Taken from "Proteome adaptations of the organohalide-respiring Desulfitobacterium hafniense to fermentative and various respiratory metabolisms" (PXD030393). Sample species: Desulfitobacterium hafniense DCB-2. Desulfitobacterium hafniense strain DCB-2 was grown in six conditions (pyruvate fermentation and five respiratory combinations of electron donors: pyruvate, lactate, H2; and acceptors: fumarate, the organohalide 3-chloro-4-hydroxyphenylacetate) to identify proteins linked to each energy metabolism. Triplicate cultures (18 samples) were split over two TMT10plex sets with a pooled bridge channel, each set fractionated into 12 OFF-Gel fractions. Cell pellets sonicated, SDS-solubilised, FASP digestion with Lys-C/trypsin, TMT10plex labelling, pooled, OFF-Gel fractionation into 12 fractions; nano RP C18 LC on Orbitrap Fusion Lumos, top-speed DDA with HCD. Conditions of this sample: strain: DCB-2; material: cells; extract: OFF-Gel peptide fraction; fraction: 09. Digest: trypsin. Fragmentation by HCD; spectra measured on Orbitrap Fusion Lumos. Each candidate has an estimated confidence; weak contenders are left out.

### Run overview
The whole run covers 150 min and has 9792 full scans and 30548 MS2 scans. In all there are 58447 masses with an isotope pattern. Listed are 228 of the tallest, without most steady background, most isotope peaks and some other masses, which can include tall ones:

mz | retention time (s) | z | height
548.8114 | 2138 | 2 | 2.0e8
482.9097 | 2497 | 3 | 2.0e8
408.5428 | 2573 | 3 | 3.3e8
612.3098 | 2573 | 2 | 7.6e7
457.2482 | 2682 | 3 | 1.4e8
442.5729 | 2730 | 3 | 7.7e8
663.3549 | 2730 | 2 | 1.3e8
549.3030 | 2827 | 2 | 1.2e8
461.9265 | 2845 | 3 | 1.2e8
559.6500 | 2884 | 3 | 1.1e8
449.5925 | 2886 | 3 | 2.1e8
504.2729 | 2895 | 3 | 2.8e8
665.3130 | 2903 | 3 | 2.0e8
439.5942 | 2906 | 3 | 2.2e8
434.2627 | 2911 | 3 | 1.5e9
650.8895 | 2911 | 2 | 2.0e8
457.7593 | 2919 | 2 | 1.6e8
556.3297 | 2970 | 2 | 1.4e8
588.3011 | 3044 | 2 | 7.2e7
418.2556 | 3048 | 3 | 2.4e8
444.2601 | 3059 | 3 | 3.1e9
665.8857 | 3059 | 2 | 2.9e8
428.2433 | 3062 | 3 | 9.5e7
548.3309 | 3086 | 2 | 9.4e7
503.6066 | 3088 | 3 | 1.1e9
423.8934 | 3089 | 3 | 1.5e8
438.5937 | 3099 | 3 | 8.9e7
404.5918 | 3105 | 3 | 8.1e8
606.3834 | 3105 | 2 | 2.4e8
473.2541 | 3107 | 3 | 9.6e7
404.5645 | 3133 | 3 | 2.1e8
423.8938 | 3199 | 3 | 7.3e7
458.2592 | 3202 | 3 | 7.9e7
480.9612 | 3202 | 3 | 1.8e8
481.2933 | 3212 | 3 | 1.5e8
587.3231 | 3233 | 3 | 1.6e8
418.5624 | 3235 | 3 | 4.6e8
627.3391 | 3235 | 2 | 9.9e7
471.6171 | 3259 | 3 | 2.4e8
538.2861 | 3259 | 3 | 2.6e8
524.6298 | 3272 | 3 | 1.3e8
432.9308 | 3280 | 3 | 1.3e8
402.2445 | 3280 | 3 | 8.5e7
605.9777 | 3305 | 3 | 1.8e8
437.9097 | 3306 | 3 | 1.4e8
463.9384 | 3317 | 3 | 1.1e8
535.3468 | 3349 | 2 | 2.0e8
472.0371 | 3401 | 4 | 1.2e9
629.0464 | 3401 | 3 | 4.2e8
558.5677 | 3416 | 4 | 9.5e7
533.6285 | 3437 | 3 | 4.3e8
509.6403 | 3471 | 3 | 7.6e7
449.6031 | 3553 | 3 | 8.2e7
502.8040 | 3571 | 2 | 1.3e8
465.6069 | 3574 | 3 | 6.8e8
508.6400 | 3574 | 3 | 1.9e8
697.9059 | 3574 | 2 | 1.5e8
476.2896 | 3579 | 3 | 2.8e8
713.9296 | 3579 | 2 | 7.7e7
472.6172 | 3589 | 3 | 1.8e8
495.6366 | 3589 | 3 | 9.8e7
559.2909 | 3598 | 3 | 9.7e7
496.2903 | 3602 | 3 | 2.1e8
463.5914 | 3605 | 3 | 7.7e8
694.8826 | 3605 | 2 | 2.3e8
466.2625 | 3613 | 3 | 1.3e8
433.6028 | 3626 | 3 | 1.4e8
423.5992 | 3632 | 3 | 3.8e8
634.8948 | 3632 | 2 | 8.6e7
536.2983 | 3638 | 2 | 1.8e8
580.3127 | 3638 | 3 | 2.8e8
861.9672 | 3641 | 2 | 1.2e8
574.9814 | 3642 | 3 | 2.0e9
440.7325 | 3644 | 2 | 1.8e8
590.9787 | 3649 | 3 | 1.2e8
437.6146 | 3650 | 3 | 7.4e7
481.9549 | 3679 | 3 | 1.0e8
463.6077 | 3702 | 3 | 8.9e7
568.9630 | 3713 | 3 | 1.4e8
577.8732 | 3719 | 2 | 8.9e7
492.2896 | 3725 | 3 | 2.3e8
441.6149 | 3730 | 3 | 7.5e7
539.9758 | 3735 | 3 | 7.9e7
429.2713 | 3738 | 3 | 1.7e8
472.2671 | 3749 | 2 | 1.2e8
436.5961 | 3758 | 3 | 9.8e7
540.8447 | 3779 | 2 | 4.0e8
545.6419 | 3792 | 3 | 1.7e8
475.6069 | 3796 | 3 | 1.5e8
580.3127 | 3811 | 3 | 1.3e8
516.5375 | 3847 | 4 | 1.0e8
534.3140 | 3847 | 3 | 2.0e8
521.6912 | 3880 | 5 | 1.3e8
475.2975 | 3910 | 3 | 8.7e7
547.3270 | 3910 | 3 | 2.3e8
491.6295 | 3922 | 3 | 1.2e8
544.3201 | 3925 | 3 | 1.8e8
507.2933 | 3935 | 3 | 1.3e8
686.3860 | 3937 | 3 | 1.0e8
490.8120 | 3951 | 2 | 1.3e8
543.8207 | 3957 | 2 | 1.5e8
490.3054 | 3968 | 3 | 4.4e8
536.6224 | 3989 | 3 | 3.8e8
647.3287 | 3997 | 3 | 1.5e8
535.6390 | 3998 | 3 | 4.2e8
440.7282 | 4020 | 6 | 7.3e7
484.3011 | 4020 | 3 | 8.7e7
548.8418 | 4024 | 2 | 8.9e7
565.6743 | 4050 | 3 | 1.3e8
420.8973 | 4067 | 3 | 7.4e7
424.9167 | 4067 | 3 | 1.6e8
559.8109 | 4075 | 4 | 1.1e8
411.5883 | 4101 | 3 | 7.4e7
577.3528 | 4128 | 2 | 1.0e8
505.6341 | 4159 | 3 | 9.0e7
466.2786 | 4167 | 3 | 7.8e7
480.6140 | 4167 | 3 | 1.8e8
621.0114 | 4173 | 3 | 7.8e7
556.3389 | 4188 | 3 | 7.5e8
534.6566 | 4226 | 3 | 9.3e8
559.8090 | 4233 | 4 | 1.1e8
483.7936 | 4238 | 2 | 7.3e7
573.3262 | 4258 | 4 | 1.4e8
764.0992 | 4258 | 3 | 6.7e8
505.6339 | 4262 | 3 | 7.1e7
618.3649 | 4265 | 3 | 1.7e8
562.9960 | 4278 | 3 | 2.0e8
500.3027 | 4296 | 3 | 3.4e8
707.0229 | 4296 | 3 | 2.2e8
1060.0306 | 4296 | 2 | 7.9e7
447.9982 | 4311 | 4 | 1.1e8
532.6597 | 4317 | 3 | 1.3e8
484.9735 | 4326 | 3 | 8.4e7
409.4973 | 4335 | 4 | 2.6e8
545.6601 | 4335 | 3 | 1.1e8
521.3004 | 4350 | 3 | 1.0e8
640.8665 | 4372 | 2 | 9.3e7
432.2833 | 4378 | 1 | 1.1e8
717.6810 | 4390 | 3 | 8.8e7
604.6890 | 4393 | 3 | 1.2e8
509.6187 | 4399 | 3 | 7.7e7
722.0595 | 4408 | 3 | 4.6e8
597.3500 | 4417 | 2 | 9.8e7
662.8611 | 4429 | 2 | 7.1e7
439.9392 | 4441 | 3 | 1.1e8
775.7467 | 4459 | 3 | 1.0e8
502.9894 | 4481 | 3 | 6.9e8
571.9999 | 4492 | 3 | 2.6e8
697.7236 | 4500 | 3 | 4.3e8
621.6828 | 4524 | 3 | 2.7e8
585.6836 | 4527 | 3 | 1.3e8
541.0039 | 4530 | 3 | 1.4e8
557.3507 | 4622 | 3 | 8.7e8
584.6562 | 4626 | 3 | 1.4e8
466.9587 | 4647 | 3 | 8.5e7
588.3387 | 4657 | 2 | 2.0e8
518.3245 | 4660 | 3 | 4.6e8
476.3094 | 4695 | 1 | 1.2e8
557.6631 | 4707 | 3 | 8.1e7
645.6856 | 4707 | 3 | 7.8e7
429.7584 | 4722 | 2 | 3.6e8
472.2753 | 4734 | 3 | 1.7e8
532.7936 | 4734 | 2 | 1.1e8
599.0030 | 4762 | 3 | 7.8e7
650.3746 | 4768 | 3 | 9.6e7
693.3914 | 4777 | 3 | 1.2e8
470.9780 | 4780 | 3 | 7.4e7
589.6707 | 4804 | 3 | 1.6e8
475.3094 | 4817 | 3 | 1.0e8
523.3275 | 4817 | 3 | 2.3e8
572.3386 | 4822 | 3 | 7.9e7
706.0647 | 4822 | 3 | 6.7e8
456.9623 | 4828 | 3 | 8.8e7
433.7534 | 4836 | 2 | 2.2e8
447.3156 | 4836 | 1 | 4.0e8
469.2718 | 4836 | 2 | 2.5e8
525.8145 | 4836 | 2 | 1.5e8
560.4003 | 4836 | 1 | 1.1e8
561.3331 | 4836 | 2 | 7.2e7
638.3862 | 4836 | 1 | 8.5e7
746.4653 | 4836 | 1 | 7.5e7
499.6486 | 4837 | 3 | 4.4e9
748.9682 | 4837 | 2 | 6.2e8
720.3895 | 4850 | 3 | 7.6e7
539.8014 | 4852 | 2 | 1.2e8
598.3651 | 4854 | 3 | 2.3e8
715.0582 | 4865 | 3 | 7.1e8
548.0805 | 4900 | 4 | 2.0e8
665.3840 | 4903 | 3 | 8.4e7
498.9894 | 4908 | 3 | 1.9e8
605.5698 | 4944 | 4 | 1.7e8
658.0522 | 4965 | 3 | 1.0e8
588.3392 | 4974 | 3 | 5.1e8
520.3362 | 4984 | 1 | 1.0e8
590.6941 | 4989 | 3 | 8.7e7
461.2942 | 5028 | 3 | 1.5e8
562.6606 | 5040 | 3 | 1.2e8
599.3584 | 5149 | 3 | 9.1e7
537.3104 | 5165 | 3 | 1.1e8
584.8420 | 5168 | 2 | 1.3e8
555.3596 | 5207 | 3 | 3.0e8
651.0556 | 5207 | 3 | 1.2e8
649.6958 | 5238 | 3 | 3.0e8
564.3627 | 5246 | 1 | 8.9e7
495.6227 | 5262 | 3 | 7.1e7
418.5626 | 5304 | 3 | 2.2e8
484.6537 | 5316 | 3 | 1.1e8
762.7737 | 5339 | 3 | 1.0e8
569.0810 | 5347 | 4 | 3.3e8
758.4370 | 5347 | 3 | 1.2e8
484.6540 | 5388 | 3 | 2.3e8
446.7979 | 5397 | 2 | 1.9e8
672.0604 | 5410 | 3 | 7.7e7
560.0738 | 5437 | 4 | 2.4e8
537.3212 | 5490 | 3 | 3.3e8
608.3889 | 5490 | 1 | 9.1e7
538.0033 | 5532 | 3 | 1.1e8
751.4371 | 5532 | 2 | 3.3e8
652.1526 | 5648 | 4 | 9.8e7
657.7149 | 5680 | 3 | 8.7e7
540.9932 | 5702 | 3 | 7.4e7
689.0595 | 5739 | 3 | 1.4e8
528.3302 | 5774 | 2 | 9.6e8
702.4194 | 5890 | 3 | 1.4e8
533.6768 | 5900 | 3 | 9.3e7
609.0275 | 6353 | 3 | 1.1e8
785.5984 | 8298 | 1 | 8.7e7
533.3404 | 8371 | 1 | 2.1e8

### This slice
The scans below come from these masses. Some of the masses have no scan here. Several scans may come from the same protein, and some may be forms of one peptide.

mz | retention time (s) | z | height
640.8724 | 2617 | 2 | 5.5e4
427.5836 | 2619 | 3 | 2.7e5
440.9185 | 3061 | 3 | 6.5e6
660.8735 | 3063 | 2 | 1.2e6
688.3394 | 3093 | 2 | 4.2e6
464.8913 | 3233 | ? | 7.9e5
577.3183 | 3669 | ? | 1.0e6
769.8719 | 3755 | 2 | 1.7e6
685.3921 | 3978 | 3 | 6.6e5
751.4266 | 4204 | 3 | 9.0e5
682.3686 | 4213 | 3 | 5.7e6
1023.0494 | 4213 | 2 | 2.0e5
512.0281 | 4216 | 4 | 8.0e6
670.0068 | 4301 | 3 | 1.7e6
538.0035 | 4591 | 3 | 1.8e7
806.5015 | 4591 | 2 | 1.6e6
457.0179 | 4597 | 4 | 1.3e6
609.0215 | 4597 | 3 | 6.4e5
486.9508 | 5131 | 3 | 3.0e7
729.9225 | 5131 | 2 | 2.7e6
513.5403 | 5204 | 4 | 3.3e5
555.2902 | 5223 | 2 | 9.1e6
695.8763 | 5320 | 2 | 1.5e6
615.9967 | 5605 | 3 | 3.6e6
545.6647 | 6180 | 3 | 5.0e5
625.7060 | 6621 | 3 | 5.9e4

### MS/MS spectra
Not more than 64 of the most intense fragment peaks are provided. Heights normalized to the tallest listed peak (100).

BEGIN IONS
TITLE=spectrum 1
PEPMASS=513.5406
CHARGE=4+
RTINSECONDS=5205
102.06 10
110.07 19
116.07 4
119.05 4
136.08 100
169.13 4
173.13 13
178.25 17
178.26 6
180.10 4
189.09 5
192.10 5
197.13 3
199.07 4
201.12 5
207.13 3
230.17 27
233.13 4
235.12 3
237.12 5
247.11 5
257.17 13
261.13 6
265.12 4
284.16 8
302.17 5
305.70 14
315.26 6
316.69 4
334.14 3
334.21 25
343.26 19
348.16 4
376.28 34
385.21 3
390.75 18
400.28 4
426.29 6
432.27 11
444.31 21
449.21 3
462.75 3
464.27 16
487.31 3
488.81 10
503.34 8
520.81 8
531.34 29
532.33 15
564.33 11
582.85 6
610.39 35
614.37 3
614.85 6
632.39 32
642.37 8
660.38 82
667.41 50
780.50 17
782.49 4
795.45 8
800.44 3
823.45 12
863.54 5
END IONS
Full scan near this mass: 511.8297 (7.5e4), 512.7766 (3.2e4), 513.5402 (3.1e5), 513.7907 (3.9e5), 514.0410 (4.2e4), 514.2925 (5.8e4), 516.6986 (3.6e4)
Proposed peptides:
#1 [TMT6plex]-LTSEYTSLM[Oxidation]IGPHK[TMT6plex] - 99%
From: Cytoplasmic chaperone TorD family protein (Dhaf_2340, B8FTD7)
Fragment assignments:
- 102.06: immonium E
- 110.07: immonium H
- 136.08: immonium Y
- 173.13: int. SL-28
- 189.09: int. TS
- 201.12: int. SL
- 207.13: int. PH-28
- 230.17: intact tag
- 233.13: int. LM[Oxidation]-28
- 235.12: int. PH
- 237.12: int. YT-28
- 247.11: int. YT-18
- 257.17: y2^2+
- 261.13: int. LM[Oxidation]
- 265.12: int. YT
- 284.16: int. TSL-18
- 302.17: int. TSL
- 305.70: y3^2+
- 315.26: a1
- 334.21: y4^2+
- 343.26: b1
- 348.16: int. SLM[Oxidation]
- 376.28: y1
- 390.75: y5^2+
- 426.29: b2-18
- 432.27: y6-64^2+
- 444.31: b2
- 449.21: int. TSLM[Oxidation]
- 464.27: y6^2+
- 488.81: y7-64^2+
- 503.34: a3
- 520.81: y7^2+
- 531.34: b3
- 532.33: y8-64^2+
- 564.33: y8^2+
- 582.85: y9-64^2+
- 610.39: y3
- 614.85: y9^2+
- 632.39: a4
- 642.37: b4-18
- 660.38: b4
- 667.41: y4
- 780.50: y5
- 795.45: a5
- 823.45: b5
- 863.54: y6-64

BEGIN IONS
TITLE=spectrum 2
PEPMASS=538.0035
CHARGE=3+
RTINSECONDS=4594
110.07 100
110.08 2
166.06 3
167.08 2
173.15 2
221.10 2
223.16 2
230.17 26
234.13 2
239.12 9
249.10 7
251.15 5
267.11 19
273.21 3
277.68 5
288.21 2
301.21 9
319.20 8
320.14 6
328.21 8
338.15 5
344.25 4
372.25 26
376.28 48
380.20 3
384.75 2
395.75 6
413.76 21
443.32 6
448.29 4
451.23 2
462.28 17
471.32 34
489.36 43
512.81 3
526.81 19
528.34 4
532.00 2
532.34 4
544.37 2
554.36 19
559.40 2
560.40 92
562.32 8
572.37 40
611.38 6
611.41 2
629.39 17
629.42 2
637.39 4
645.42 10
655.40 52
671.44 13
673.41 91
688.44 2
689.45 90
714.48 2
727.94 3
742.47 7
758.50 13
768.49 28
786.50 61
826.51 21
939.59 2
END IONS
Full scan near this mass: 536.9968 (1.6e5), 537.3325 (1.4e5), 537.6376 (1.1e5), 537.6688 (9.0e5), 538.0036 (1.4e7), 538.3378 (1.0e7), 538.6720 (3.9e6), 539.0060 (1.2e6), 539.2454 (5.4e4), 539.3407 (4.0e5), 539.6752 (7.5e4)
Proposed peptides:
#1 [TMT6plex]-AAVTTLHEALK[TMT6plex] - 99%
From: DEAD/DEAH box helicase domain protein (Dhaf_0631, B8FV51)
Fragment assignments:
- 110.07: immonium H
- 223.16: int. LH-28
- 230.17: intact tag
- 239.12: int. HE-28
- 249.10: int. HE-18
- 251.15: int. LH
- 267.11: int. HE
- 273.21: a1
- 301.21: b1
- 320.14: int. HEA-18
- 338.15: int. HEA
- 344.25: a2
- 372.25: b2
- 376.28: y1
- 380.20: int. LHE
- 413.76: y5^2+
- 443.32: a3
- 451.23: int. LHEA
- 462.28: b7^2+
- 471.32: b3
- 489.36: y2
- 526.81: b8^2+
- 532.00: p-18^3+
- 544.37: a4
- 554.36: b4-18
- 560.40: y3
- 562.32: b9^2+
- 572.37: b4
- 645.42: a5
- 655.40: b5-18
- 671.44: y4-18
- 673.41: b5
- 689.45: y4
- 758.50: a6
- 768.49: b6-18
- 786.50: b6
- 826.51: y5
- 939.59: y6

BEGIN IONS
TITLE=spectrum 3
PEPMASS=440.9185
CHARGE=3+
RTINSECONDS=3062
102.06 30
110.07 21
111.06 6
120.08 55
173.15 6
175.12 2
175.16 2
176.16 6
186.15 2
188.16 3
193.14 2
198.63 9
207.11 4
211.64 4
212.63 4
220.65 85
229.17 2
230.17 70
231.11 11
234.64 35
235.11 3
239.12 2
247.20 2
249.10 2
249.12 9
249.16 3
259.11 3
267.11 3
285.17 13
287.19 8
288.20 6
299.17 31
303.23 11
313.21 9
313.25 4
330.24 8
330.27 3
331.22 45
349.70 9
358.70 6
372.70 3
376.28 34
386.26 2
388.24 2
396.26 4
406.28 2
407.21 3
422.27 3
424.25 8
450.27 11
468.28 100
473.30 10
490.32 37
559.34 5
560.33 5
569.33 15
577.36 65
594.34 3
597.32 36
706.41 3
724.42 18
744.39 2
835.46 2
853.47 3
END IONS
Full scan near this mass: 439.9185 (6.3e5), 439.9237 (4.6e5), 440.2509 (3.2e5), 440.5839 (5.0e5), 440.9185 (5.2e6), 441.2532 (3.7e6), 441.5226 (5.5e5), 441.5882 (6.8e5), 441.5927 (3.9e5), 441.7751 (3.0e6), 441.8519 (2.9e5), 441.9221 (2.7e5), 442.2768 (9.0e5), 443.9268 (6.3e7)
Proposed peptides:
#1 [TMT6plex]-THEFSNK[TMT6plex] - 99%
From: histidine kinase (Dhaf_1240, B8G182)
Fragment assignments:
- 102.06: immonium E
- 110.07: immonium H
- 120.08: immonium F
- 207.11: int. FS-28
- 230.17: intact tag
- 234.64: b2^2+
- 235.11: int. FS
- 239.12: int. HE-28
- 249.10: int. HE-18
- 267.11: int. HE
- 299.17: b3^2+
- 303.23: a1
- 331.22: b1
- 372.70: b4^2+
- 376.28: y1
- 407.21: b5-18^2+
- 450.27: b2-18
- 468.28: b2
- 473.30: y2-17
- 490.32: y2
- 559.34: y3-18
- 560.33: y3-17
- 569.33: a3
- 577.36: y3
- 597.32: b3
- 706.41: y4-18
- 724.42: y4
- 744.39: b4
- 835.46: y5-18
- 853.47: y5

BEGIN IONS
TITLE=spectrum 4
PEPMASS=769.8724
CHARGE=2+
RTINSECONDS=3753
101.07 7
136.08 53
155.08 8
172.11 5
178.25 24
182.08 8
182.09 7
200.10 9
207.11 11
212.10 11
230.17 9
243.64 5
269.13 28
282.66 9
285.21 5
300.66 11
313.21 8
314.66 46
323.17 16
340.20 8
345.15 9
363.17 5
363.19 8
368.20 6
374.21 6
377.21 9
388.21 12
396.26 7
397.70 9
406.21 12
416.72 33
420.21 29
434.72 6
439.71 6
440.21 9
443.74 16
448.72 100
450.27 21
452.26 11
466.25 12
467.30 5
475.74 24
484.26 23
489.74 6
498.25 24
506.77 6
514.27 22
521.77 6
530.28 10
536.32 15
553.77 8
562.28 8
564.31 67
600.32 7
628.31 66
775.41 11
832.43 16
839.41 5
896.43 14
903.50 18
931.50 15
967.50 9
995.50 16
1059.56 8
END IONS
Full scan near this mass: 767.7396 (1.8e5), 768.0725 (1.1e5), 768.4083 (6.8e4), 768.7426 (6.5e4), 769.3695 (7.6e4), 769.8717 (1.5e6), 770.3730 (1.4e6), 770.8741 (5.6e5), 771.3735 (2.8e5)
Proposed peptides:
#1 [TMT6plex]-M[Oxidation]HNPNGVQAYY - 99%
From: DEAD/DEAH box helicase domain protein (Dhaf_0631, B8FV51)
Fragment assignments:
- 101.07: immonium Q
- 136.08: immonium Y
- 182.08: y1
- 230.17: intact tag
- 269.13: int. PNG
- 345.15: y2
- 363.17: int. QAY
- 368.20: int. PNGV
- 377.21: b1
- 420.21: b5^2+
- 439.71: b6-18^2+
- 440.21: b6-17^2+
- 448.72: b6^2+
- 450.27: b2-64
- 489.74: b7-17^2+
- 498.25: b7^2+
- 514.27: b2
- 553.77: b8-17^2+
- 562.28: b8^2+
- 564.31: b3-64
- 600.32: a3
- 628.31: b3
- 775.41: b5-64
- 832.43: b6-64
- 839.41: b5
- 896.43: b6
- 931.50: b7-64
- 967.50: a7
- 995.50: b7
- 1059.56: b8-64

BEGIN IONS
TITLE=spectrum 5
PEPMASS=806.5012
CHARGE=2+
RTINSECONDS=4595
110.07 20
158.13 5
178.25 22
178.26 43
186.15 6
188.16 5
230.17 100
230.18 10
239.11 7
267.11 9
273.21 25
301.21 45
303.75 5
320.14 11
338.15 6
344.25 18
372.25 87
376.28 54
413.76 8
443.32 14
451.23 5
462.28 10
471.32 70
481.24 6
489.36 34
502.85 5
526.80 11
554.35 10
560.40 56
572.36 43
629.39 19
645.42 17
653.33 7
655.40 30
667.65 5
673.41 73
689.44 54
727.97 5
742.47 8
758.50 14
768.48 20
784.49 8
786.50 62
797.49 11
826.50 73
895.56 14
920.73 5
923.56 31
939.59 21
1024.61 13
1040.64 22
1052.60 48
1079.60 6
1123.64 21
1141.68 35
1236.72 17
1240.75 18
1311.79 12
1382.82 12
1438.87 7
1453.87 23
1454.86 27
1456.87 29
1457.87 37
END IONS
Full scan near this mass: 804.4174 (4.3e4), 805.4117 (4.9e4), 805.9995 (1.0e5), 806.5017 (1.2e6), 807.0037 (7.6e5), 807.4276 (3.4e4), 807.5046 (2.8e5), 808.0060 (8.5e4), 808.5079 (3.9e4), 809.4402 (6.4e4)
Same neutral mass as scan 2, in a different charge state and at about the same time. The peaks in common include that scan's b8^2+, y1, y2, y3, y4, y5, y5^2+ and y6.
Proposed peptides:
#1 [TMT6plex]-AAVTTLHEALK[TMT6plex] - 99%
From: DEAD/DEAH box helicase domain protein (Dhaf_0631, B8FV51)
Fragment assignments:
- 110.07: immonium H
- 230.17: intact tag
- 239.11: int. HE-28
- 267.11: int. HE
- 273.21: a1
- 301.21: b1
- 320.14: int. HEA-18
- 338.15: int. HEA
- 344.25: a2
- 372.25: b2
- 376.28: y1
- 413.76: y5^2+
- 443.32: a3
- 451.23: int. LHEA
- 462.28: b7^2+
- 471.32: b3
- 481.24: int. TLHE
- 489.36: y2
- 526.80: b8^2+
- 554.35: b4-18
- 560.40: y3
- 572.36: b4
- 645.42: a5
- 655.40: b5-18
- 673.41: b5
- 689.44: y4
- 758.50: a6
- 768.48: b6-18
- 786.50: b6
- 797.49: p-18^2+
- 826.50: y5
- 895.56: a7
- 923.56: b7
- 939.59: y6
- 1024.61: a8
- 1040.64: y7
- 1052.60: b8
- 1123.64: b9
- 1141.68: y8
- 1236.72: b10
- 1240.75: y9
- 1311.79: y10

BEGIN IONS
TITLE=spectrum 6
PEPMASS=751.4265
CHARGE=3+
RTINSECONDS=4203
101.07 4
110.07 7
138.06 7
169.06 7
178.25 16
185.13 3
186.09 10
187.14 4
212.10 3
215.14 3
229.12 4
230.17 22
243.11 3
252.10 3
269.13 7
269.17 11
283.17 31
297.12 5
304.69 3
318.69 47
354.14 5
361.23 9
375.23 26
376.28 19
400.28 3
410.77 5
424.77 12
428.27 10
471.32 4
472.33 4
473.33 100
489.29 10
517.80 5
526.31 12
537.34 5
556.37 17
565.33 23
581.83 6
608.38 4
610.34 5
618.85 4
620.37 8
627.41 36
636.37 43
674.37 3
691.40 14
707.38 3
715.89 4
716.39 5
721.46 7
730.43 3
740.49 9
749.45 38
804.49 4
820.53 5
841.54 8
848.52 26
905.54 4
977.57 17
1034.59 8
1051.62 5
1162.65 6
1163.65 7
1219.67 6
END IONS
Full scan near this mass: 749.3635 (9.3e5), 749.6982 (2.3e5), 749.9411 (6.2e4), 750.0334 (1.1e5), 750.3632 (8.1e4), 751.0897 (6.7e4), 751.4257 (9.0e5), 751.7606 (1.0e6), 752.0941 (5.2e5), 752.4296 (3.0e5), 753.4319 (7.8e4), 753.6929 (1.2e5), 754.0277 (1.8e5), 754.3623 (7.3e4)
Proposed peptides:
#1 [TMT6plex]-PTHALVEGQGQTIAM[Oxidation]PK[TMT6plex] - 99%
From: Fumarylacetoacetate (FAA) hydrolase (Dhaf_1979, B8FRA4)
Fragment assignments:
- 101.07: immonium Q
- 110.07: immonium H
- 185.13: int. AL
- 186.09: int. GQ
- 187.14: int. TI-28
- 215.14: int. TI
- 229.12: int. VE
- 230.17: intact tag
- 243.11: int. GQG
- 283.17: b3^2+
- 318.69: b4^2+
- 375.23: b5^2+
- 376.28: y1
- 400.28: a2
- 424.77: b6^2+
- 428.27: b2
- 473.33: y2
- 489.29: b7^2+
- 517.80: b8^2+
- 537.34: a3
- 556.37: y3-64
- 565.33: b3
- 581.83: b9^2+
- 608.38: a4
- 610.34: b10^2+
- 620.37: y3
- 627.41: y4-64
- 636.37: b4
- 674.37: b11^2+
- 691.40: y4
- 715.89: b12-18^2+
- 716.39: b12-18^2+ isotope
- 721.46: a5
- 740.49: y5-64
- 749.45: b5
- 804.49: y5
- 820.53: a6
- 841.54: y6-64
- 848.52: b6
- 905.54: y6
- 977.57: b7
- 1034.59: b8
- 1162.65: b9
- 1163.65: b9 isotope
- 1219.67: b10

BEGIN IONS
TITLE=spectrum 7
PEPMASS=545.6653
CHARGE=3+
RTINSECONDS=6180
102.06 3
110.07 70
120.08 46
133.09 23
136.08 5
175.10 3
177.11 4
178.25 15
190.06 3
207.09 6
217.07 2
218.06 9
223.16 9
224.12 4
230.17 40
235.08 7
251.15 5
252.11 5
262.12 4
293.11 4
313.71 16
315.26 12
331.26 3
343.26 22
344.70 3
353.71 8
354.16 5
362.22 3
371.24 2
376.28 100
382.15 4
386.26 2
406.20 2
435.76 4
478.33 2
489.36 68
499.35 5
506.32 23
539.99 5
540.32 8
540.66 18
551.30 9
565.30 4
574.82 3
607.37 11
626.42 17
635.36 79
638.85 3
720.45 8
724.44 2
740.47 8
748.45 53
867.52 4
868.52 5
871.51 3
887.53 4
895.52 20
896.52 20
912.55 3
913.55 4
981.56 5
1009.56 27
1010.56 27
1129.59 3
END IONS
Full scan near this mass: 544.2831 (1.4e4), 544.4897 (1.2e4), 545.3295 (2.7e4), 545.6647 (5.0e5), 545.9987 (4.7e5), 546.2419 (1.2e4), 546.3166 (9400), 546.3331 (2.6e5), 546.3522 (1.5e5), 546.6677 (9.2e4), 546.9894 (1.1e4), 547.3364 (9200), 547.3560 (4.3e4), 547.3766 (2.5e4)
Proposed peptides:
#1 [TMT6plex]-IYELFNHIK[TMT6plex] - 99%
From: DEAD/DEAH box helicase domain protein (Dhaf_0631, B8FV51)
Fragment assignments:
- 102.06: immonium E
- 110.07: immonium H
- 120.08: immonium F
- 136.08: immonium Y
- 223.16: int. HI-28
- 224.12: int. NH-28
- 230.17: intact tag
- 251.15: int. HI
- 252.11: int. NH
- 262.12: int. FN
- 293.11: int. YE
- 313.71: y3^2+
- 315.26: a1
- 343.26: b1
- 362.22: y4-17^2+
- 376.28: y1
- 406.20: int. YEL
- 435.76: y5-17^2+
- 478.33: a2
- 489.36: y2
- 506.32: b2
- 539.99: p-17^3+
- 540.32: p-17^3+ isotope
- 565.30: b7-17^2+
- 607.37: a3
- 626.42: y3
- 635.36: b3
- 720.45: a4
- 740.47: y4
- 748.45: b4
- 867.52: a5
- 887.53: y5
- 895.52: b5
- 896.52: b5 isotope
- 981.56: a6
- 1009.56: b6
- 1010.56: b6 isotope
- 1129.59: b7-17

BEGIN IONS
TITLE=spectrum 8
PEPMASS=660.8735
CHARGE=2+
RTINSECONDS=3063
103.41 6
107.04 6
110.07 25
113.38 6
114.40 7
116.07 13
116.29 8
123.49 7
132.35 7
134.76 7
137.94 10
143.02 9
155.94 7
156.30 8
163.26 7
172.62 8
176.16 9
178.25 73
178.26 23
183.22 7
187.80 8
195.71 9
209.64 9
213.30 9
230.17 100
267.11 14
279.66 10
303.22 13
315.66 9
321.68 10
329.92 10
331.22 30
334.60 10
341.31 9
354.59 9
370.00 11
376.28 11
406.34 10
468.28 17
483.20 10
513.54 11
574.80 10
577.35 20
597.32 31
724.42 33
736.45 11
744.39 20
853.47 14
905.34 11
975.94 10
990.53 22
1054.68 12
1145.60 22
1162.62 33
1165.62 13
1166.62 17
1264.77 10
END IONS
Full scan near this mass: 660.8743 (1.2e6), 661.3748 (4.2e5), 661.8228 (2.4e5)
Same neutral mass as scan 3, at another charge and at about the same time. Recurring here: that scan's b1, b2, b3, b4, y1, y3, y4 and y5.
Proposed peptides:
#1 [TMT6plex]-THEFSNK[TMT6plex] - 98%
From: histidine kinase (Dhaf_1240, B8G182)
Fragment assignments:
- 110.07: immonium H
- 230.17: intact tag
- 303.22: a1
- 331.22: b1
- 376.28: y1
- 468.28: b2
- 577.35: y3
- 597.32: b3
- 724.42: y4
- 744.39: b4
- 853.47: y5
- 990.53: y6

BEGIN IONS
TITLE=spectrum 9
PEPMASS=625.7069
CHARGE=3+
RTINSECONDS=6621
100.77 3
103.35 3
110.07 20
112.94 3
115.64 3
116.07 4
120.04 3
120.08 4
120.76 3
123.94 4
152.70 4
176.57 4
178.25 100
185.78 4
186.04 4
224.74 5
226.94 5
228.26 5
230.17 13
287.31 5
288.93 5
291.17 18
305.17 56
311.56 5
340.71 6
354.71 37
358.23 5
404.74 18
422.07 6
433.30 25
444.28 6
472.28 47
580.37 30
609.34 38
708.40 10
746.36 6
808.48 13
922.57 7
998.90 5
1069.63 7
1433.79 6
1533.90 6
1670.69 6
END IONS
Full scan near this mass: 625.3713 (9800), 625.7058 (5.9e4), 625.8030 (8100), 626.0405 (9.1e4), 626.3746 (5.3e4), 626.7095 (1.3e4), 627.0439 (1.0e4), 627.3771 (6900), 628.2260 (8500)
Proposed peptides:
#1 [TMT6plex]-NGAHVVFLDIFGK[TMT6plex] - 98%
From: histidine kinase (Dhaf_1240, B8G182)
Fragment assignments:
- 110.07: immonium H
- 120.08: immonium F
- 230.17: intact tag
- 305.17: b4^2+
- 354.71: b5^2+
- 404.74: y5^2+
- 433.30: y2
- 444.28: a3
- 472.28: b3
- 580.37: y3
- 609.34: b4
- 708.40: b5
- 808.48: y5

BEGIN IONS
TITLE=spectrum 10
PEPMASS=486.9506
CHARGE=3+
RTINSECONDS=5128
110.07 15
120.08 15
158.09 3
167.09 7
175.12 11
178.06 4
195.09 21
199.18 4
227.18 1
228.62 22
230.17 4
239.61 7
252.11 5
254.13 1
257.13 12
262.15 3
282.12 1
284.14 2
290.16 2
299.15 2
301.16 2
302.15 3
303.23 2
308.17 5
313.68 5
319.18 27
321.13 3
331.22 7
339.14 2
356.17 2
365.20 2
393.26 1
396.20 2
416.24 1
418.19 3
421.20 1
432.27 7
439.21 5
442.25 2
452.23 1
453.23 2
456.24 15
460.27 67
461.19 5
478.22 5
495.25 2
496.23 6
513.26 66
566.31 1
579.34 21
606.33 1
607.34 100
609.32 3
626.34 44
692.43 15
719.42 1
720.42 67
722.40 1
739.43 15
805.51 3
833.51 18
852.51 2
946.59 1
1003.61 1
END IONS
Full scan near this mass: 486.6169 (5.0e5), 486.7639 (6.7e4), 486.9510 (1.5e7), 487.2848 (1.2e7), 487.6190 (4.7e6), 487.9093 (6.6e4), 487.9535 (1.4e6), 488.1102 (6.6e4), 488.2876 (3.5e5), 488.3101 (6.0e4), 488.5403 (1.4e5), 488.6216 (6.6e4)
Proposed peptides:
#1 [TMT6plex]-TEFLLLGHGSR - 99%
From: Cobalamin (Vitamin B12) biosynthesis CbiX protein (Dhaf_1302, B8G240)
Fragment assignments:
- 110.07: immonium H
- 120.08: immonium F
- 158.09: y1-17
- 167.09: int. GH-28
- 175.12: y1
- 195.09: int. GH
- 199.18: int. LL-28
- 227.18: int. LL
- 228.62: y4^2+
- 230.17: intact tag
- 252.11: int. GHG
- 257.13: y5^2+
- 262.15: y2
- 282.12: int. HGS
- 301.16: y3-18
- 302.15: y3-17
- 303.23: a1
- 308.17: int. LGH
- 313.68: y6^2+
- 319.18: y3
- 331.22: b1
- 339.14: int. GHGS
- 365.20: int. LGHG
- 432.27: a2
- 439.21: y4-17
- 442.25: b2-18
- 456.24: y4
- 460.27: b2
- 495.25: y5-18
- 496.23: y5-17
- 513.26: y5
- 579.34: a3
- 607.34: b3
- 609.32: y6-17
- 626.34: y6
- 692.43: a4
- 720.42: b4
- 722.40: y7-17
- 739.43: y7
- 805.51: a5
- 833.51: b5
- 852.51: y8
- 946.59: b6
- 1003.61: b7

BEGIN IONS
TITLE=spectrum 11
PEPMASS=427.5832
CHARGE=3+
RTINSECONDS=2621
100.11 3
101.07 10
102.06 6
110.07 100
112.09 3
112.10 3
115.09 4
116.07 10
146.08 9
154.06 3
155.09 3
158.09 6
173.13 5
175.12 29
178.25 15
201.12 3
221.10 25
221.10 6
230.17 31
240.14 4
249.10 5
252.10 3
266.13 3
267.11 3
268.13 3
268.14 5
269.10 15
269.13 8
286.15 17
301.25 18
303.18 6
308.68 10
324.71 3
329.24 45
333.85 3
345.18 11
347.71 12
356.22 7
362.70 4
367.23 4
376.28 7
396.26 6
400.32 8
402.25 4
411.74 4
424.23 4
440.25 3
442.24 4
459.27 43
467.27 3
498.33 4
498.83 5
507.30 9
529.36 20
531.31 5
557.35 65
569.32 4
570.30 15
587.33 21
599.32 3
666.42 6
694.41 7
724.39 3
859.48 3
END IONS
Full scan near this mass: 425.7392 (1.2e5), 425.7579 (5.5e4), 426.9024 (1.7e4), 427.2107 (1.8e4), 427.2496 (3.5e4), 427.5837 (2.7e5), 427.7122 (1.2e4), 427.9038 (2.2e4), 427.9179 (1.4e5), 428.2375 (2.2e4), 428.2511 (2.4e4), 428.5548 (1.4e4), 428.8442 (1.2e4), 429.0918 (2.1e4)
Proposed peptides:
#1 [TMT6plex]-VVEHQGVQR - 99%
From: Zinc metalloprotease (Dhaf_3701, B8FR30)
Fragment assignments:
- 101.07: immonium Q
- 102.06: immonium E
- 110.07: immonium H
- 112.09: immonium R-17
- 158.09: y1-17
- 175.12: y1
- 230.17: intact tag
- 249.10: int. EH-18
- 266.13: int. HQ
- 267.11: int. EH
- 286.15: y2-17
- 301.25: a1
- 303.18: y2
- 329.24: b1
- 347.71: b4^2+
- 362.70: y6^2+
- 400.32: a2
- 402.25: y3
- 411.74: b5^2+
- 440.25: b6^2+
- 442.24: y4-17
- 459.27: y4
- 529.36: a3
- 557.35: b3
- 570.30: y5-17
- 587.33: y5
- 666.42: a4
- 694.41: b4
- 724.39: y6

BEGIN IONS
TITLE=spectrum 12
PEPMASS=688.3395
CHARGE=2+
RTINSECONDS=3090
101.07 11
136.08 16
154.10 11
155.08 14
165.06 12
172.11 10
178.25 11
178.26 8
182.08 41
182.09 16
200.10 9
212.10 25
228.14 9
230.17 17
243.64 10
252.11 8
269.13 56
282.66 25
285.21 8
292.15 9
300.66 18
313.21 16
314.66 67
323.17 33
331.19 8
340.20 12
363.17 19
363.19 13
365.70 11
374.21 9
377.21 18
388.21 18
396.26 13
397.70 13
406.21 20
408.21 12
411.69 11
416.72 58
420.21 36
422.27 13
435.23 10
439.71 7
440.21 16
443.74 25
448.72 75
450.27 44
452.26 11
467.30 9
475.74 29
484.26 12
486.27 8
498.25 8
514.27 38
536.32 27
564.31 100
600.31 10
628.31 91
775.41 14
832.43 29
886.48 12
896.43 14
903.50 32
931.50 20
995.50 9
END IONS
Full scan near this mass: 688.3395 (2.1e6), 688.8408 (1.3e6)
Against scan 4, this peptide measures about 163.07 Da lighter. The peaks in common include scan 4's b2, b3, b5^2+, b6, b6^2+, b7, b7^2+ and y1.
Proposed peptides:
#1 [TMT6plex]-M[Oxidation]HNPNGVQAY - 99%
From: DEAD/DEAH box helicase domain protein (Dhaf_0631, B8FV51)
Fragment assignments:
- 101.07: immonium Q
- 136.08: immonium Y
- 182.08: y1
- 230.17: intact tag
- 269.13: int. PNG
- 363.17: y3-18
- 377.21: b1
- 411.69: b5-17^2+
- 420.21: b5^2+
- 439.71: b6-18^2+
- 440.21: b6-17^2+
- 448.72: b6^2+
- 450.27: b2-64
- 486.27: a2
- 498.25: b7^2+
- 514.27: b2
- 564.31: b3-64
- 600.31: a3
- 628.31: b3
- 775.41: b5-64
- 832.43: b6-64
- 896.43: b6
- 931.50: b7-64
- 995.50: b7

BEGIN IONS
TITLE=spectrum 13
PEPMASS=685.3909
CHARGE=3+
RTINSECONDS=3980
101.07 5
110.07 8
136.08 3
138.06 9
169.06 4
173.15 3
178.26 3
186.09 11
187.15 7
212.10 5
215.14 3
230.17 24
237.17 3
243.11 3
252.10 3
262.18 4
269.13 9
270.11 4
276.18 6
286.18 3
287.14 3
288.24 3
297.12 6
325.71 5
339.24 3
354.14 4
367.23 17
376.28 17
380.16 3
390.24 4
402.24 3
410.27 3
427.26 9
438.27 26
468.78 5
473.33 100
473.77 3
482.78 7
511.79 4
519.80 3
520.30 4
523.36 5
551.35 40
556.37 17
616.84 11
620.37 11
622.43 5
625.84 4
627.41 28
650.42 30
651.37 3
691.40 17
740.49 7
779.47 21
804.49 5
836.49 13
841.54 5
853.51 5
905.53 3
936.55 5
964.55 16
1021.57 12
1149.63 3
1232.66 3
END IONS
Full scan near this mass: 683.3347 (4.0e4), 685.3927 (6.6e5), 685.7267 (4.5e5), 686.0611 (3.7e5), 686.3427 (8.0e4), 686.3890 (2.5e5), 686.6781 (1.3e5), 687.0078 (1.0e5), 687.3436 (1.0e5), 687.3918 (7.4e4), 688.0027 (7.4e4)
Compared with scan 6, this peptide measures about 198.11 Da lighter. Shared peaks include scan 6's y1, y2, y3, y4, y5 and y6. Moved by the same mass, divided by the ion's charge: scan 6's b3 to 367.23 (b1 here), b4 to 438.27 (b2 here), b5 to 551.35 (b3 here), b5^2+ to 276.18 (b3^2+ here), b6 to 650.42 (b4 here).
Proposed peptides:
#1 [TMT6plex]-HALVEGQGQTIAM[Oxidation]PK[TMT6plex] - 99%
From: Fumarylacetoacetate (FAA) hydrolase (Dhaf_1979, B8FRA4)
Fragment assignments:
- 101.07: immonium Q
- 110.07: immonium H
- 186.09: int. GQ
- 187.15: int. TI-28
- 215.14: int. TI
- 230.17: intact tag
- 237.17: y2^2+
- 243.11: int. GQG
- 269.13: int. GQT-18
- 276.18: b3^2+
- 286.18: int. TIA
- 287.14: int. GQT
- 325.71: b4^2+
- 339.24: a1
- 367.23: b1
- 376.28: y1
- 390.24: b5^2+
- 410.27: a2
- 438.27: b2
- 473.33: y2
- 473.77: b7-18^2+
- 482.78: b7^2+
- 523.36: a3
- 551.35: b3
- 556.37: y3-64
- 616.84: b10-18^2+
- 620.37: y3
- 622.43: a4
- 625.84: b10^2+
- 627.41: y4-64
- 650.42: b4
- 691.40: y4
- 740.49: y5-64
- 779.47: b5
- 804.49: y5
- 836.49: b6
- 841.54: y6-64
- 905.53: y6
- 936.55: a7
- 964.55: b7
- 1021.57: b8
- 1149.63: b9
- 1232.66: b10-18

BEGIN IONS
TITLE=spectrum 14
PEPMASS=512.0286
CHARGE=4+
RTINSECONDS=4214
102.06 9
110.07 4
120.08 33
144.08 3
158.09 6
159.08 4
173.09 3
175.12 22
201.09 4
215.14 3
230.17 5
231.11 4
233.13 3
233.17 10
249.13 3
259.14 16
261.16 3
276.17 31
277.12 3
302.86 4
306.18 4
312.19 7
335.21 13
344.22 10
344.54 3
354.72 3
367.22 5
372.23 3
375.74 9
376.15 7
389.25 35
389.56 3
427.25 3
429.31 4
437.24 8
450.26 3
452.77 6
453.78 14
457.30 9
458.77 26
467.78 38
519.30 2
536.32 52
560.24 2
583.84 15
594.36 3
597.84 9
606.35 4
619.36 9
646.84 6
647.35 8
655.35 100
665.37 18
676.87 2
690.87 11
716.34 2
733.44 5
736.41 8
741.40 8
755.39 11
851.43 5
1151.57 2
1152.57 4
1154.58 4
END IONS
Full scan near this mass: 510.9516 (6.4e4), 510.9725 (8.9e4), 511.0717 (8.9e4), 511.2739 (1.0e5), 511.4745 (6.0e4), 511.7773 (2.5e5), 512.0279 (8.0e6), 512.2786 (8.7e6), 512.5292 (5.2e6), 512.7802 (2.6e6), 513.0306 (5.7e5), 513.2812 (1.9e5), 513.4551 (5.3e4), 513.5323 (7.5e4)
Proposed peptides:
#1 [TMT6plex]-NIHRPSPYDAEFITR - 99%
From: DEAD/DEAH box helicase domain protein (Dhaf_0631, B8FV51)
Fragment assignments:
- 102.06: immonium E
- 110.07: immonium H
- 120.08: immonium F
- 158.09: y1-17
- 173.09: int. AE-28
- 175.12: y1
- 201.09: int. AE
- 215.14: int. IT
- 230.17: intact tag
- 233.17: int. FI-28
- 249.13: int. EF-28
- 259.14: y2-17
- 261.16: int. FI
- 276.17: y2
- 277.12: int. EF
- 312.19: b6^3+
- 344.22: b1
- 344.54: b7^3+
- 367.22: b4-17^2+
- 372.23: y3-17
- 375.74: b4^2+
- 376.15: int. PYD
- 389.25: y3
- 429.31: a2
- 437.24: b9^3+
- 457.30: b2
- 458.77: b6-18^2+
- 467.78: b6^2+
- 519.30: y4-17
- 536.32: y4
- 560.24: int. PSPYD
- 594.36: b3
- 597.84: b8^2+
- 646.84: b9-17^2+
- 647.35: y5-18
- 655.35: b9^2+
- 665.37: y5
- 690.87: b10^2+
- 733.44: b4-17
- 736.41: y6
- 755.39: b11^2+
- 851.43: y7

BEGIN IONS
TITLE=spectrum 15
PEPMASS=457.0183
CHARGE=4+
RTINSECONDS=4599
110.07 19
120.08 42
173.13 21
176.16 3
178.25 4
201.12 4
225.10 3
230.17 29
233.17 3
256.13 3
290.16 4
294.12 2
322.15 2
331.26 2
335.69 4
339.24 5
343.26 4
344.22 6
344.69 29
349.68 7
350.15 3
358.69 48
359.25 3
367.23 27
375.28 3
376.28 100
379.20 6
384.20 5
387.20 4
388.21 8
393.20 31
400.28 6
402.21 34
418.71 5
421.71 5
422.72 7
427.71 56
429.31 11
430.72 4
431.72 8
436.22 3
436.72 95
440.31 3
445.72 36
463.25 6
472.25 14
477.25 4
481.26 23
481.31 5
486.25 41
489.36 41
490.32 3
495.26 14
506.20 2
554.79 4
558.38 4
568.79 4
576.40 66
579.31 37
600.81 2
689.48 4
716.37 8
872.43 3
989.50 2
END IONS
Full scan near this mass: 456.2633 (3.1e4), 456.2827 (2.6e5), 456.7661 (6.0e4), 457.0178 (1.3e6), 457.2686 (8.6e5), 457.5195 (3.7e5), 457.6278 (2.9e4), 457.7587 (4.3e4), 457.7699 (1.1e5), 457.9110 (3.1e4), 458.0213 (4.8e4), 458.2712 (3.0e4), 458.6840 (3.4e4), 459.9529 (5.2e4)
Proposed peptides:
#1 [TMT6plex]-HPDHSSVFISLK[TMT6plex] - 99%
From: histidine kinase (Dhaf_1240, B8G182)
Fragment assignments:
- 110.07: immonium H
- 120.08: immonium F
- 173.13: int. IS-28
- 201.12: int. IS
- 225.10: int. HS
- 230.17: intact tag
- 290.16: b3^2+
- 339.24: a1
- 349.68: b4-18^2+
- 350.15: int. PDH
- 358.69: b4^2+
- 359.25: y1-17
- 367.23: b1
- 376.28: y1
- 393.20: b5-18^2+
- 402.21: b5^2+
- 436.72: b6-18^2+
- 445.72: b6^2+
- 486.25: b7-18^2+
- 489.36: y2
- 495.26: b7^2+
- 558.38: y3-18
- 568.79: b8^2+
- 576.40: y3
- 579.31: b3
- 689.48: y4
- 716.37: b4
- 872.43: b6-18
- 989.50: b7

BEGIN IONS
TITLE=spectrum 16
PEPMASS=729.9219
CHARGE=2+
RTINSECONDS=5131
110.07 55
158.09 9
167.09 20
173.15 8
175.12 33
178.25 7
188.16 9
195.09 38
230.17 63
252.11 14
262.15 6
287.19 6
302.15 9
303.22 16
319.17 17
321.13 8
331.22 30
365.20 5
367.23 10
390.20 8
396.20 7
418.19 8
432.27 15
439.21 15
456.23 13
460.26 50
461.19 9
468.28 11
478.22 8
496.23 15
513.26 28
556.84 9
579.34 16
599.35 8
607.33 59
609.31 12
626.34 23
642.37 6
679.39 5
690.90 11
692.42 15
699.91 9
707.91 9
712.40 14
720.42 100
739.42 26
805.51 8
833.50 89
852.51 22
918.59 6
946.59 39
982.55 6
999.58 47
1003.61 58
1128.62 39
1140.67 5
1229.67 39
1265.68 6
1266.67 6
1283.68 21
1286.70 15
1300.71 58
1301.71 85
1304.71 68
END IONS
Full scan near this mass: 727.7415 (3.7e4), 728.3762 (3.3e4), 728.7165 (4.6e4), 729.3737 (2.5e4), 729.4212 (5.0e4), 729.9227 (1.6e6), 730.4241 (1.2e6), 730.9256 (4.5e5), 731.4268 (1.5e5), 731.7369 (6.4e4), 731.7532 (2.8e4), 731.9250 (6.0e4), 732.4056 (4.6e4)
The same neutral mass as scan 10, at another charge and at about the same time. Shared peaks include that scan's y1, y2, y3, y4, y5, y6, y7 and y8.
Proposed peptides:
#1 [TMT6plex]-TEFLLLGHGSR - 99%
From: Cobalamin (Vitamin B12) biosynthesis CbiX protein (Dhaf_1302, B8G240)
Fragment assignments:
- 110.07: immonium H
- 158.09: y1-17
- 167.09: int. GH-28
- 175.12: y1
- 195.09: int. GH
- 230.17: intact tag
- 252.11: int. GHG
- 262.15: y2
- 302.15: y3-17
- 303.22: a1
- 319.17: y3
- 331.22: b1
- 365.20: int. LGHG
- 390.20: int. EFL
- 432.27: a2
- 439.21: y4-17
- 456.23: y4
- 460.26: b2
- 496.23: y5-17
- 513.26: y5
- 579.34: a3
- 599.35: b9^2+
- 607.33: b3
- 609.31: y6-17
- 626.34: y6
- 692.42: a4
- 720.42: b4
- 739.42: y7
- 805.51: a5
- 833.50: b5
- 852.51: y8
- 918.59: a6
- 946.59: b6
- 982.55: y9-17
- 999.58: y9
- 1003.61: b7
- 1128.62: y10
- 1140.67: b8

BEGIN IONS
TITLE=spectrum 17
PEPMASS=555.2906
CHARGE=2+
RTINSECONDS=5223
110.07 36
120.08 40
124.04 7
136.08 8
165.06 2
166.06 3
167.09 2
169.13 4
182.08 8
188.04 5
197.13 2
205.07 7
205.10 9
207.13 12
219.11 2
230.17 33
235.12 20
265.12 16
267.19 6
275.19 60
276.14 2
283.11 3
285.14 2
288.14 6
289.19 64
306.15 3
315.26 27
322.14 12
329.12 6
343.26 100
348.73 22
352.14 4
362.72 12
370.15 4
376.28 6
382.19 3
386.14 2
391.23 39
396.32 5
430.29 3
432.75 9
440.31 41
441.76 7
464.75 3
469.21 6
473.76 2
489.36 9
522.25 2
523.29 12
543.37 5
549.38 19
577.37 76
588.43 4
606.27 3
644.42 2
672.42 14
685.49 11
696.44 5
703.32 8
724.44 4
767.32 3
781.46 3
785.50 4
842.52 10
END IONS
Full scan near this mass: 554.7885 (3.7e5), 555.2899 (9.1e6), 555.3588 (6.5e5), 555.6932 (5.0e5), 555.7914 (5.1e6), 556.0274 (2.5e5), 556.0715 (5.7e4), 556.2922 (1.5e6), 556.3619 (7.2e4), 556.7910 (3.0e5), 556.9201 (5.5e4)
Proposed peptides:
#1 [TMT6plex]-IPHFGM[Oxidation]Y - 98%
From: DEAD/DEAH box helicase domain protein (Dhaf_0631, B8FV51)
Fragment assignments:
- 110.07: immonium H
- 120.08: immonium F
- 136.08: immonium Y
- 182.08: y1
- 205.07: int. GM[Oxidation]
- 205.10: int. FG
- 207.13: int. PH-28
- 230.17: intact tag
- 235.12: int. PH
- 265.12: y2-64
- 285.14: int. HF
- 315.26: a1
- 322.14: y3-64
- 329.12: y2
- 343.26: b1
- 352.14: int. FGM[Oxidation]
- 362.72: b4^2+
- 382.19: int. PHF
- 386.14: y3
- 391.23: b5^2+
- 440.31: b2
- 464.75: b6^2+
- 469.21: y4-64
- 523.29: p-64^2+
- 549.38: a3
- 577.37: b3
- 606.27: y5-64
- 696.44: a4
- 703.32: y6-64
- 724.44: b4
- 767.32: y6
- 781.46: b5

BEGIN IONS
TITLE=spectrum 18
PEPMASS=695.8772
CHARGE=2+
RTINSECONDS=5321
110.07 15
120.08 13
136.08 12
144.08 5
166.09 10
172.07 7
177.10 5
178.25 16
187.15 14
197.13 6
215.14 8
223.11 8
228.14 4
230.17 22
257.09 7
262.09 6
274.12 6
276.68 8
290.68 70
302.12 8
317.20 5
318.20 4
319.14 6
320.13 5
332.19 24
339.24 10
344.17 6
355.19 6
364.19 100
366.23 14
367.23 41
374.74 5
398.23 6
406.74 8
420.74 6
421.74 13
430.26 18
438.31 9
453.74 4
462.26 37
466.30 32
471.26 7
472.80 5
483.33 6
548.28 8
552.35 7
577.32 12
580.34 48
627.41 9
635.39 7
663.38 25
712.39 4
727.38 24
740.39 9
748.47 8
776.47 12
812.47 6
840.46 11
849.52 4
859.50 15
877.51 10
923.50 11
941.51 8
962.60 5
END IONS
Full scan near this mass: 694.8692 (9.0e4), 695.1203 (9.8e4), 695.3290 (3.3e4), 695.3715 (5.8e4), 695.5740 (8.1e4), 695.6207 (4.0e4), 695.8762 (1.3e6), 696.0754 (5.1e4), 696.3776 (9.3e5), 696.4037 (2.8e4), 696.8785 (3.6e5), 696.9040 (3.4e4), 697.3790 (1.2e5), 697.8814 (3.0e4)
Proposed peptides:
#1 [TMT6plex]-HVNM[Oxidation]LTLNGF - 99%
From: DEAD/DEAH box helicase domain protein (Dhaf_0631, B8FV51)
Fragment assignments:
- 110.07: immonium H
- 120.08: immonium F
- 166.09: y1
- 223.11: y2
- 230.17: intact tag
- 319.14: y3-18
- 320.13: y3-17
- 339.24: a1
- 367.23: b1
- 420.74: b5^2+
- 438.31: a2
- 462.26: b6-18^2+
- 466.30: b2
- 471.26: b6^2+
- 552.35: a3
- 580.34: b3
- 663.38: b4-64
- 727.38: b4
- 776.47: b5-64
- 812.47: a5
- 840.46: b5
- 877.51: b6-64
- 923.50: b6-18
- 941.51: b6

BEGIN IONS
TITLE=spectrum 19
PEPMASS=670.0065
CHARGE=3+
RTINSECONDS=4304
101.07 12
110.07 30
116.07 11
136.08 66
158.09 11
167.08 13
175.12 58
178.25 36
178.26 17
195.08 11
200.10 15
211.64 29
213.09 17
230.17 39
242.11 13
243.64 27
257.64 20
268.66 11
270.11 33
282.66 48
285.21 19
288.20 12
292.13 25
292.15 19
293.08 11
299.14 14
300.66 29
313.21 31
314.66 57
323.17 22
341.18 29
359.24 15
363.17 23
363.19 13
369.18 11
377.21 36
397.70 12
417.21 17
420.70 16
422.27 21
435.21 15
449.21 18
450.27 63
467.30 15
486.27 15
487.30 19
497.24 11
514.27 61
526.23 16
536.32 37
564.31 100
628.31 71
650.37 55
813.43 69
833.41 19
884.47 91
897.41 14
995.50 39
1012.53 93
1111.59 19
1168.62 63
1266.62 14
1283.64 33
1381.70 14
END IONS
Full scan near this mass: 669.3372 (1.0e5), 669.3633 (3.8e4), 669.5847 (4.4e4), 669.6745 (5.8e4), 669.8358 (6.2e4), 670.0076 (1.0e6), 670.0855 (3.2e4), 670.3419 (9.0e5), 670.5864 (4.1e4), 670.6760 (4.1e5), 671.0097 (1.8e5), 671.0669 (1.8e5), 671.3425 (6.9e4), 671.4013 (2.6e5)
Compared with scan 4, the neutral mass is about 469.27 Da heavier. Shared peaks include scan 4's b1, b2 and b3.
Proposed peptides:
#1 [TMT6plex]-M[Oxidation]HNPN[Deamidated]GVQAYYQAIR - 99%
From: DEAD/DEAH box helicase domain protein (Dhaf_0631, B8FV51)
Fragment assignments:
- 101.07: immonium Q
- 110.07: immonium H
- 136.08: immonium Y
- 158.09: y1-17
- 175.12: y1
- 200.10: int. QA
- 213.09: int. PN[Deamidated]
- 230.17: intact tag
- 257.64: b2^2+
- 270.11: int. PN[Deamidated]G
- 288.20: y2
- 292.13: int. YQ
- 314.66: b3^2+
- 359.24: y3
- 363.17: int. QAY
- 363.19: b4^2+
- 369.18: int. PN[Deamidated]GV
- 377.21: b1
- 420.70: b5^2+
- 449.21: b6^2+
- 450.27: b2-64
- 486.27: a2
- 487.30: y4
- 497.24: int. PN[Deamidated]GVQ
- 514.27: b2
- 526.23: int. QAYY
- 564.31: b3-64
- 628.31: b3
- 650.37: y5
- 813.43: y6
- 833.41: b6-64
- 884.47: y7
- 897.41: b6
- 995.50: y8-17
- 1012.53: y8
- 1111.59: y9
- 1168.62: y10
- 1266.62: y11-17
- 1283.64: y11

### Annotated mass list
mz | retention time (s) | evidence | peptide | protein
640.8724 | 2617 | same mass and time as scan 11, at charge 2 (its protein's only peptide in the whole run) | [TMT6plex]-VVEHQGVQR | Zinc metalloprotease (B8FR30) (rests on one peptide)
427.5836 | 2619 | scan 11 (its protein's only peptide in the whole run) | [TMT6plex]-VVEHQGVQR | Zinc metalloprotease (B8FR30) (rests on one peptide)
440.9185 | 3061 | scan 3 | [TMT6plex]-THEFSNK[TMT6plex] | histidine kinase (B8G182)
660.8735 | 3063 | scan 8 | [TMT6plex]-THEFSNK[TMT6plex] | histidine kinase (B8G182)
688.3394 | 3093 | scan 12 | [TMT6plex]-M[Oxidation]HNPNGVQAY | DEAD/DEAH box helicase domain protein (B8FV51)
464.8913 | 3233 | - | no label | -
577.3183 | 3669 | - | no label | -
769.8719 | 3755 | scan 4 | [TMT6plex]-M[Oxidation]HNPNGVQAYY | DEAD/DEAH box helicase domain protein (B8FV51)
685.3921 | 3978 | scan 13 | [TMT6plex]-HALVEGQGQTIAM[Oxidation]PK[TMT6plex] | Fumarylacetoacetate (FAA) hydrolase (B8FRA4)
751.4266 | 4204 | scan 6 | [TMT6plex]-PTHALVEGQGQTIAM[Oxidation]PK[TMT6plex] | Fumarylacetoacetate (FAA) hydrolase (B8FRA4)
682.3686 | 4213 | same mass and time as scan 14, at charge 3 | [TMT6plex]-NIHRPSPYDAEFITR | DEAD/DEAH box helicase domain protein (B8FV51)
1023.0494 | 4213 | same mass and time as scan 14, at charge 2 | [TMT6plex]-NIHRPSPYDAEFITR | DEAD/DEAH box helicase domain protein (B8FV51)
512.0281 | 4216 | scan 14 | [TMT6plex]-NIHRPSPYDAEFITR | DEAD/DEAH box helicase domain protein (B8FV51)
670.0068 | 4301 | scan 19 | [TMT6plex]-M[Oxidation]HNPN[Deamidated]GVQAYYQAIR | DEAD/DEAH box helicase domain protein (B8FV51)
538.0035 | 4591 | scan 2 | [TMT6plex]-AAVTTLHEALK[TMT6plex] | DEAD/DEAH box helicase domain protein (B8FV51)
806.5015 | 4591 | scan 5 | [TMT6plex]-AAVTTLHEALK[TMT6plex] | DEAD/DEAH box helicase domain protein (B8FV51)
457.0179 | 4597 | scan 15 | [TMT6plex]-HPDHSSVFISLK[TMT6plex] | histidine kinase (B8G182)
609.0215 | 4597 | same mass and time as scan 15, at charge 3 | [TMT6plex]-HPDHSSVFISLK[TMT6plex] | histidine kinase (B8G182)
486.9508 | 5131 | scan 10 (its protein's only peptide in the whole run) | [TMT6plex]-TEFLLLGHGSR | Cobalamin (Vitamin B12) biosynthesis CbiX protein (B8G240) (rests on one peptide)
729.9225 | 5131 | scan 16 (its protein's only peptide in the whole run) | [TMT6plex]-TEFLLLGHGSR | Cobalamin (Vitamin B12) biosynthesis CbiX protein (B8G240) (rests on one peptide)
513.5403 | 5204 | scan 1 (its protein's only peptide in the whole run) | [TMT6plex]-LTSEYTSLM[Oxidation]IGPHK[TMT6plex] | Cytoplasmic chaperone TorD family protein (B8FTD7) (rests on one peptide)
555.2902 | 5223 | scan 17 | [TMT6plex]-IPHFGM[Oxidation]Y | DEAD/DEAH box helicase domain protein (B8FV51)
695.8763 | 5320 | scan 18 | [TMT6plex]-HVNM[Oxidation]LTLNGF | DEAD/DEAH box helicase domain protein (B8FV51)
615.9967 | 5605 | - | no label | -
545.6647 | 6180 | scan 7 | [TMT6plex]-IYELFNHIK[TMT6plex] | DEAD/DEAH box helicase domain protein (B8FV51)
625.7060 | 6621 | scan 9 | [TMT6plex]-NGAHVVFLDIFGK[TMT6plex] | histidine kinase (B8G182)

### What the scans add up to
- Scans 2, 4, 5, 7, 12, 14, 17, 18 and 19: 8 peptides of DEAD/DEAH box helicase domain protein (Dhaf_0631, B8FV51). These scans cover residues 1-15, 194-200, 272-286, 577-585, 1189-1198 and 1553-1563 of its 1740 residues.
- Scans 3, 8, 9 and 15: 3 peptides of histidine kinase (Dhaf_1240, B8G182). These scans cover residues 84-96, 334-340 and 438-449 of its 541 residues.
- Scans 6 and 13: 2 peptides of Fumarylacetoacetate (FAA) hydrolase (Dhaf_1979, B8FRA4). These scans cover residues 33-49 of its 205 residues.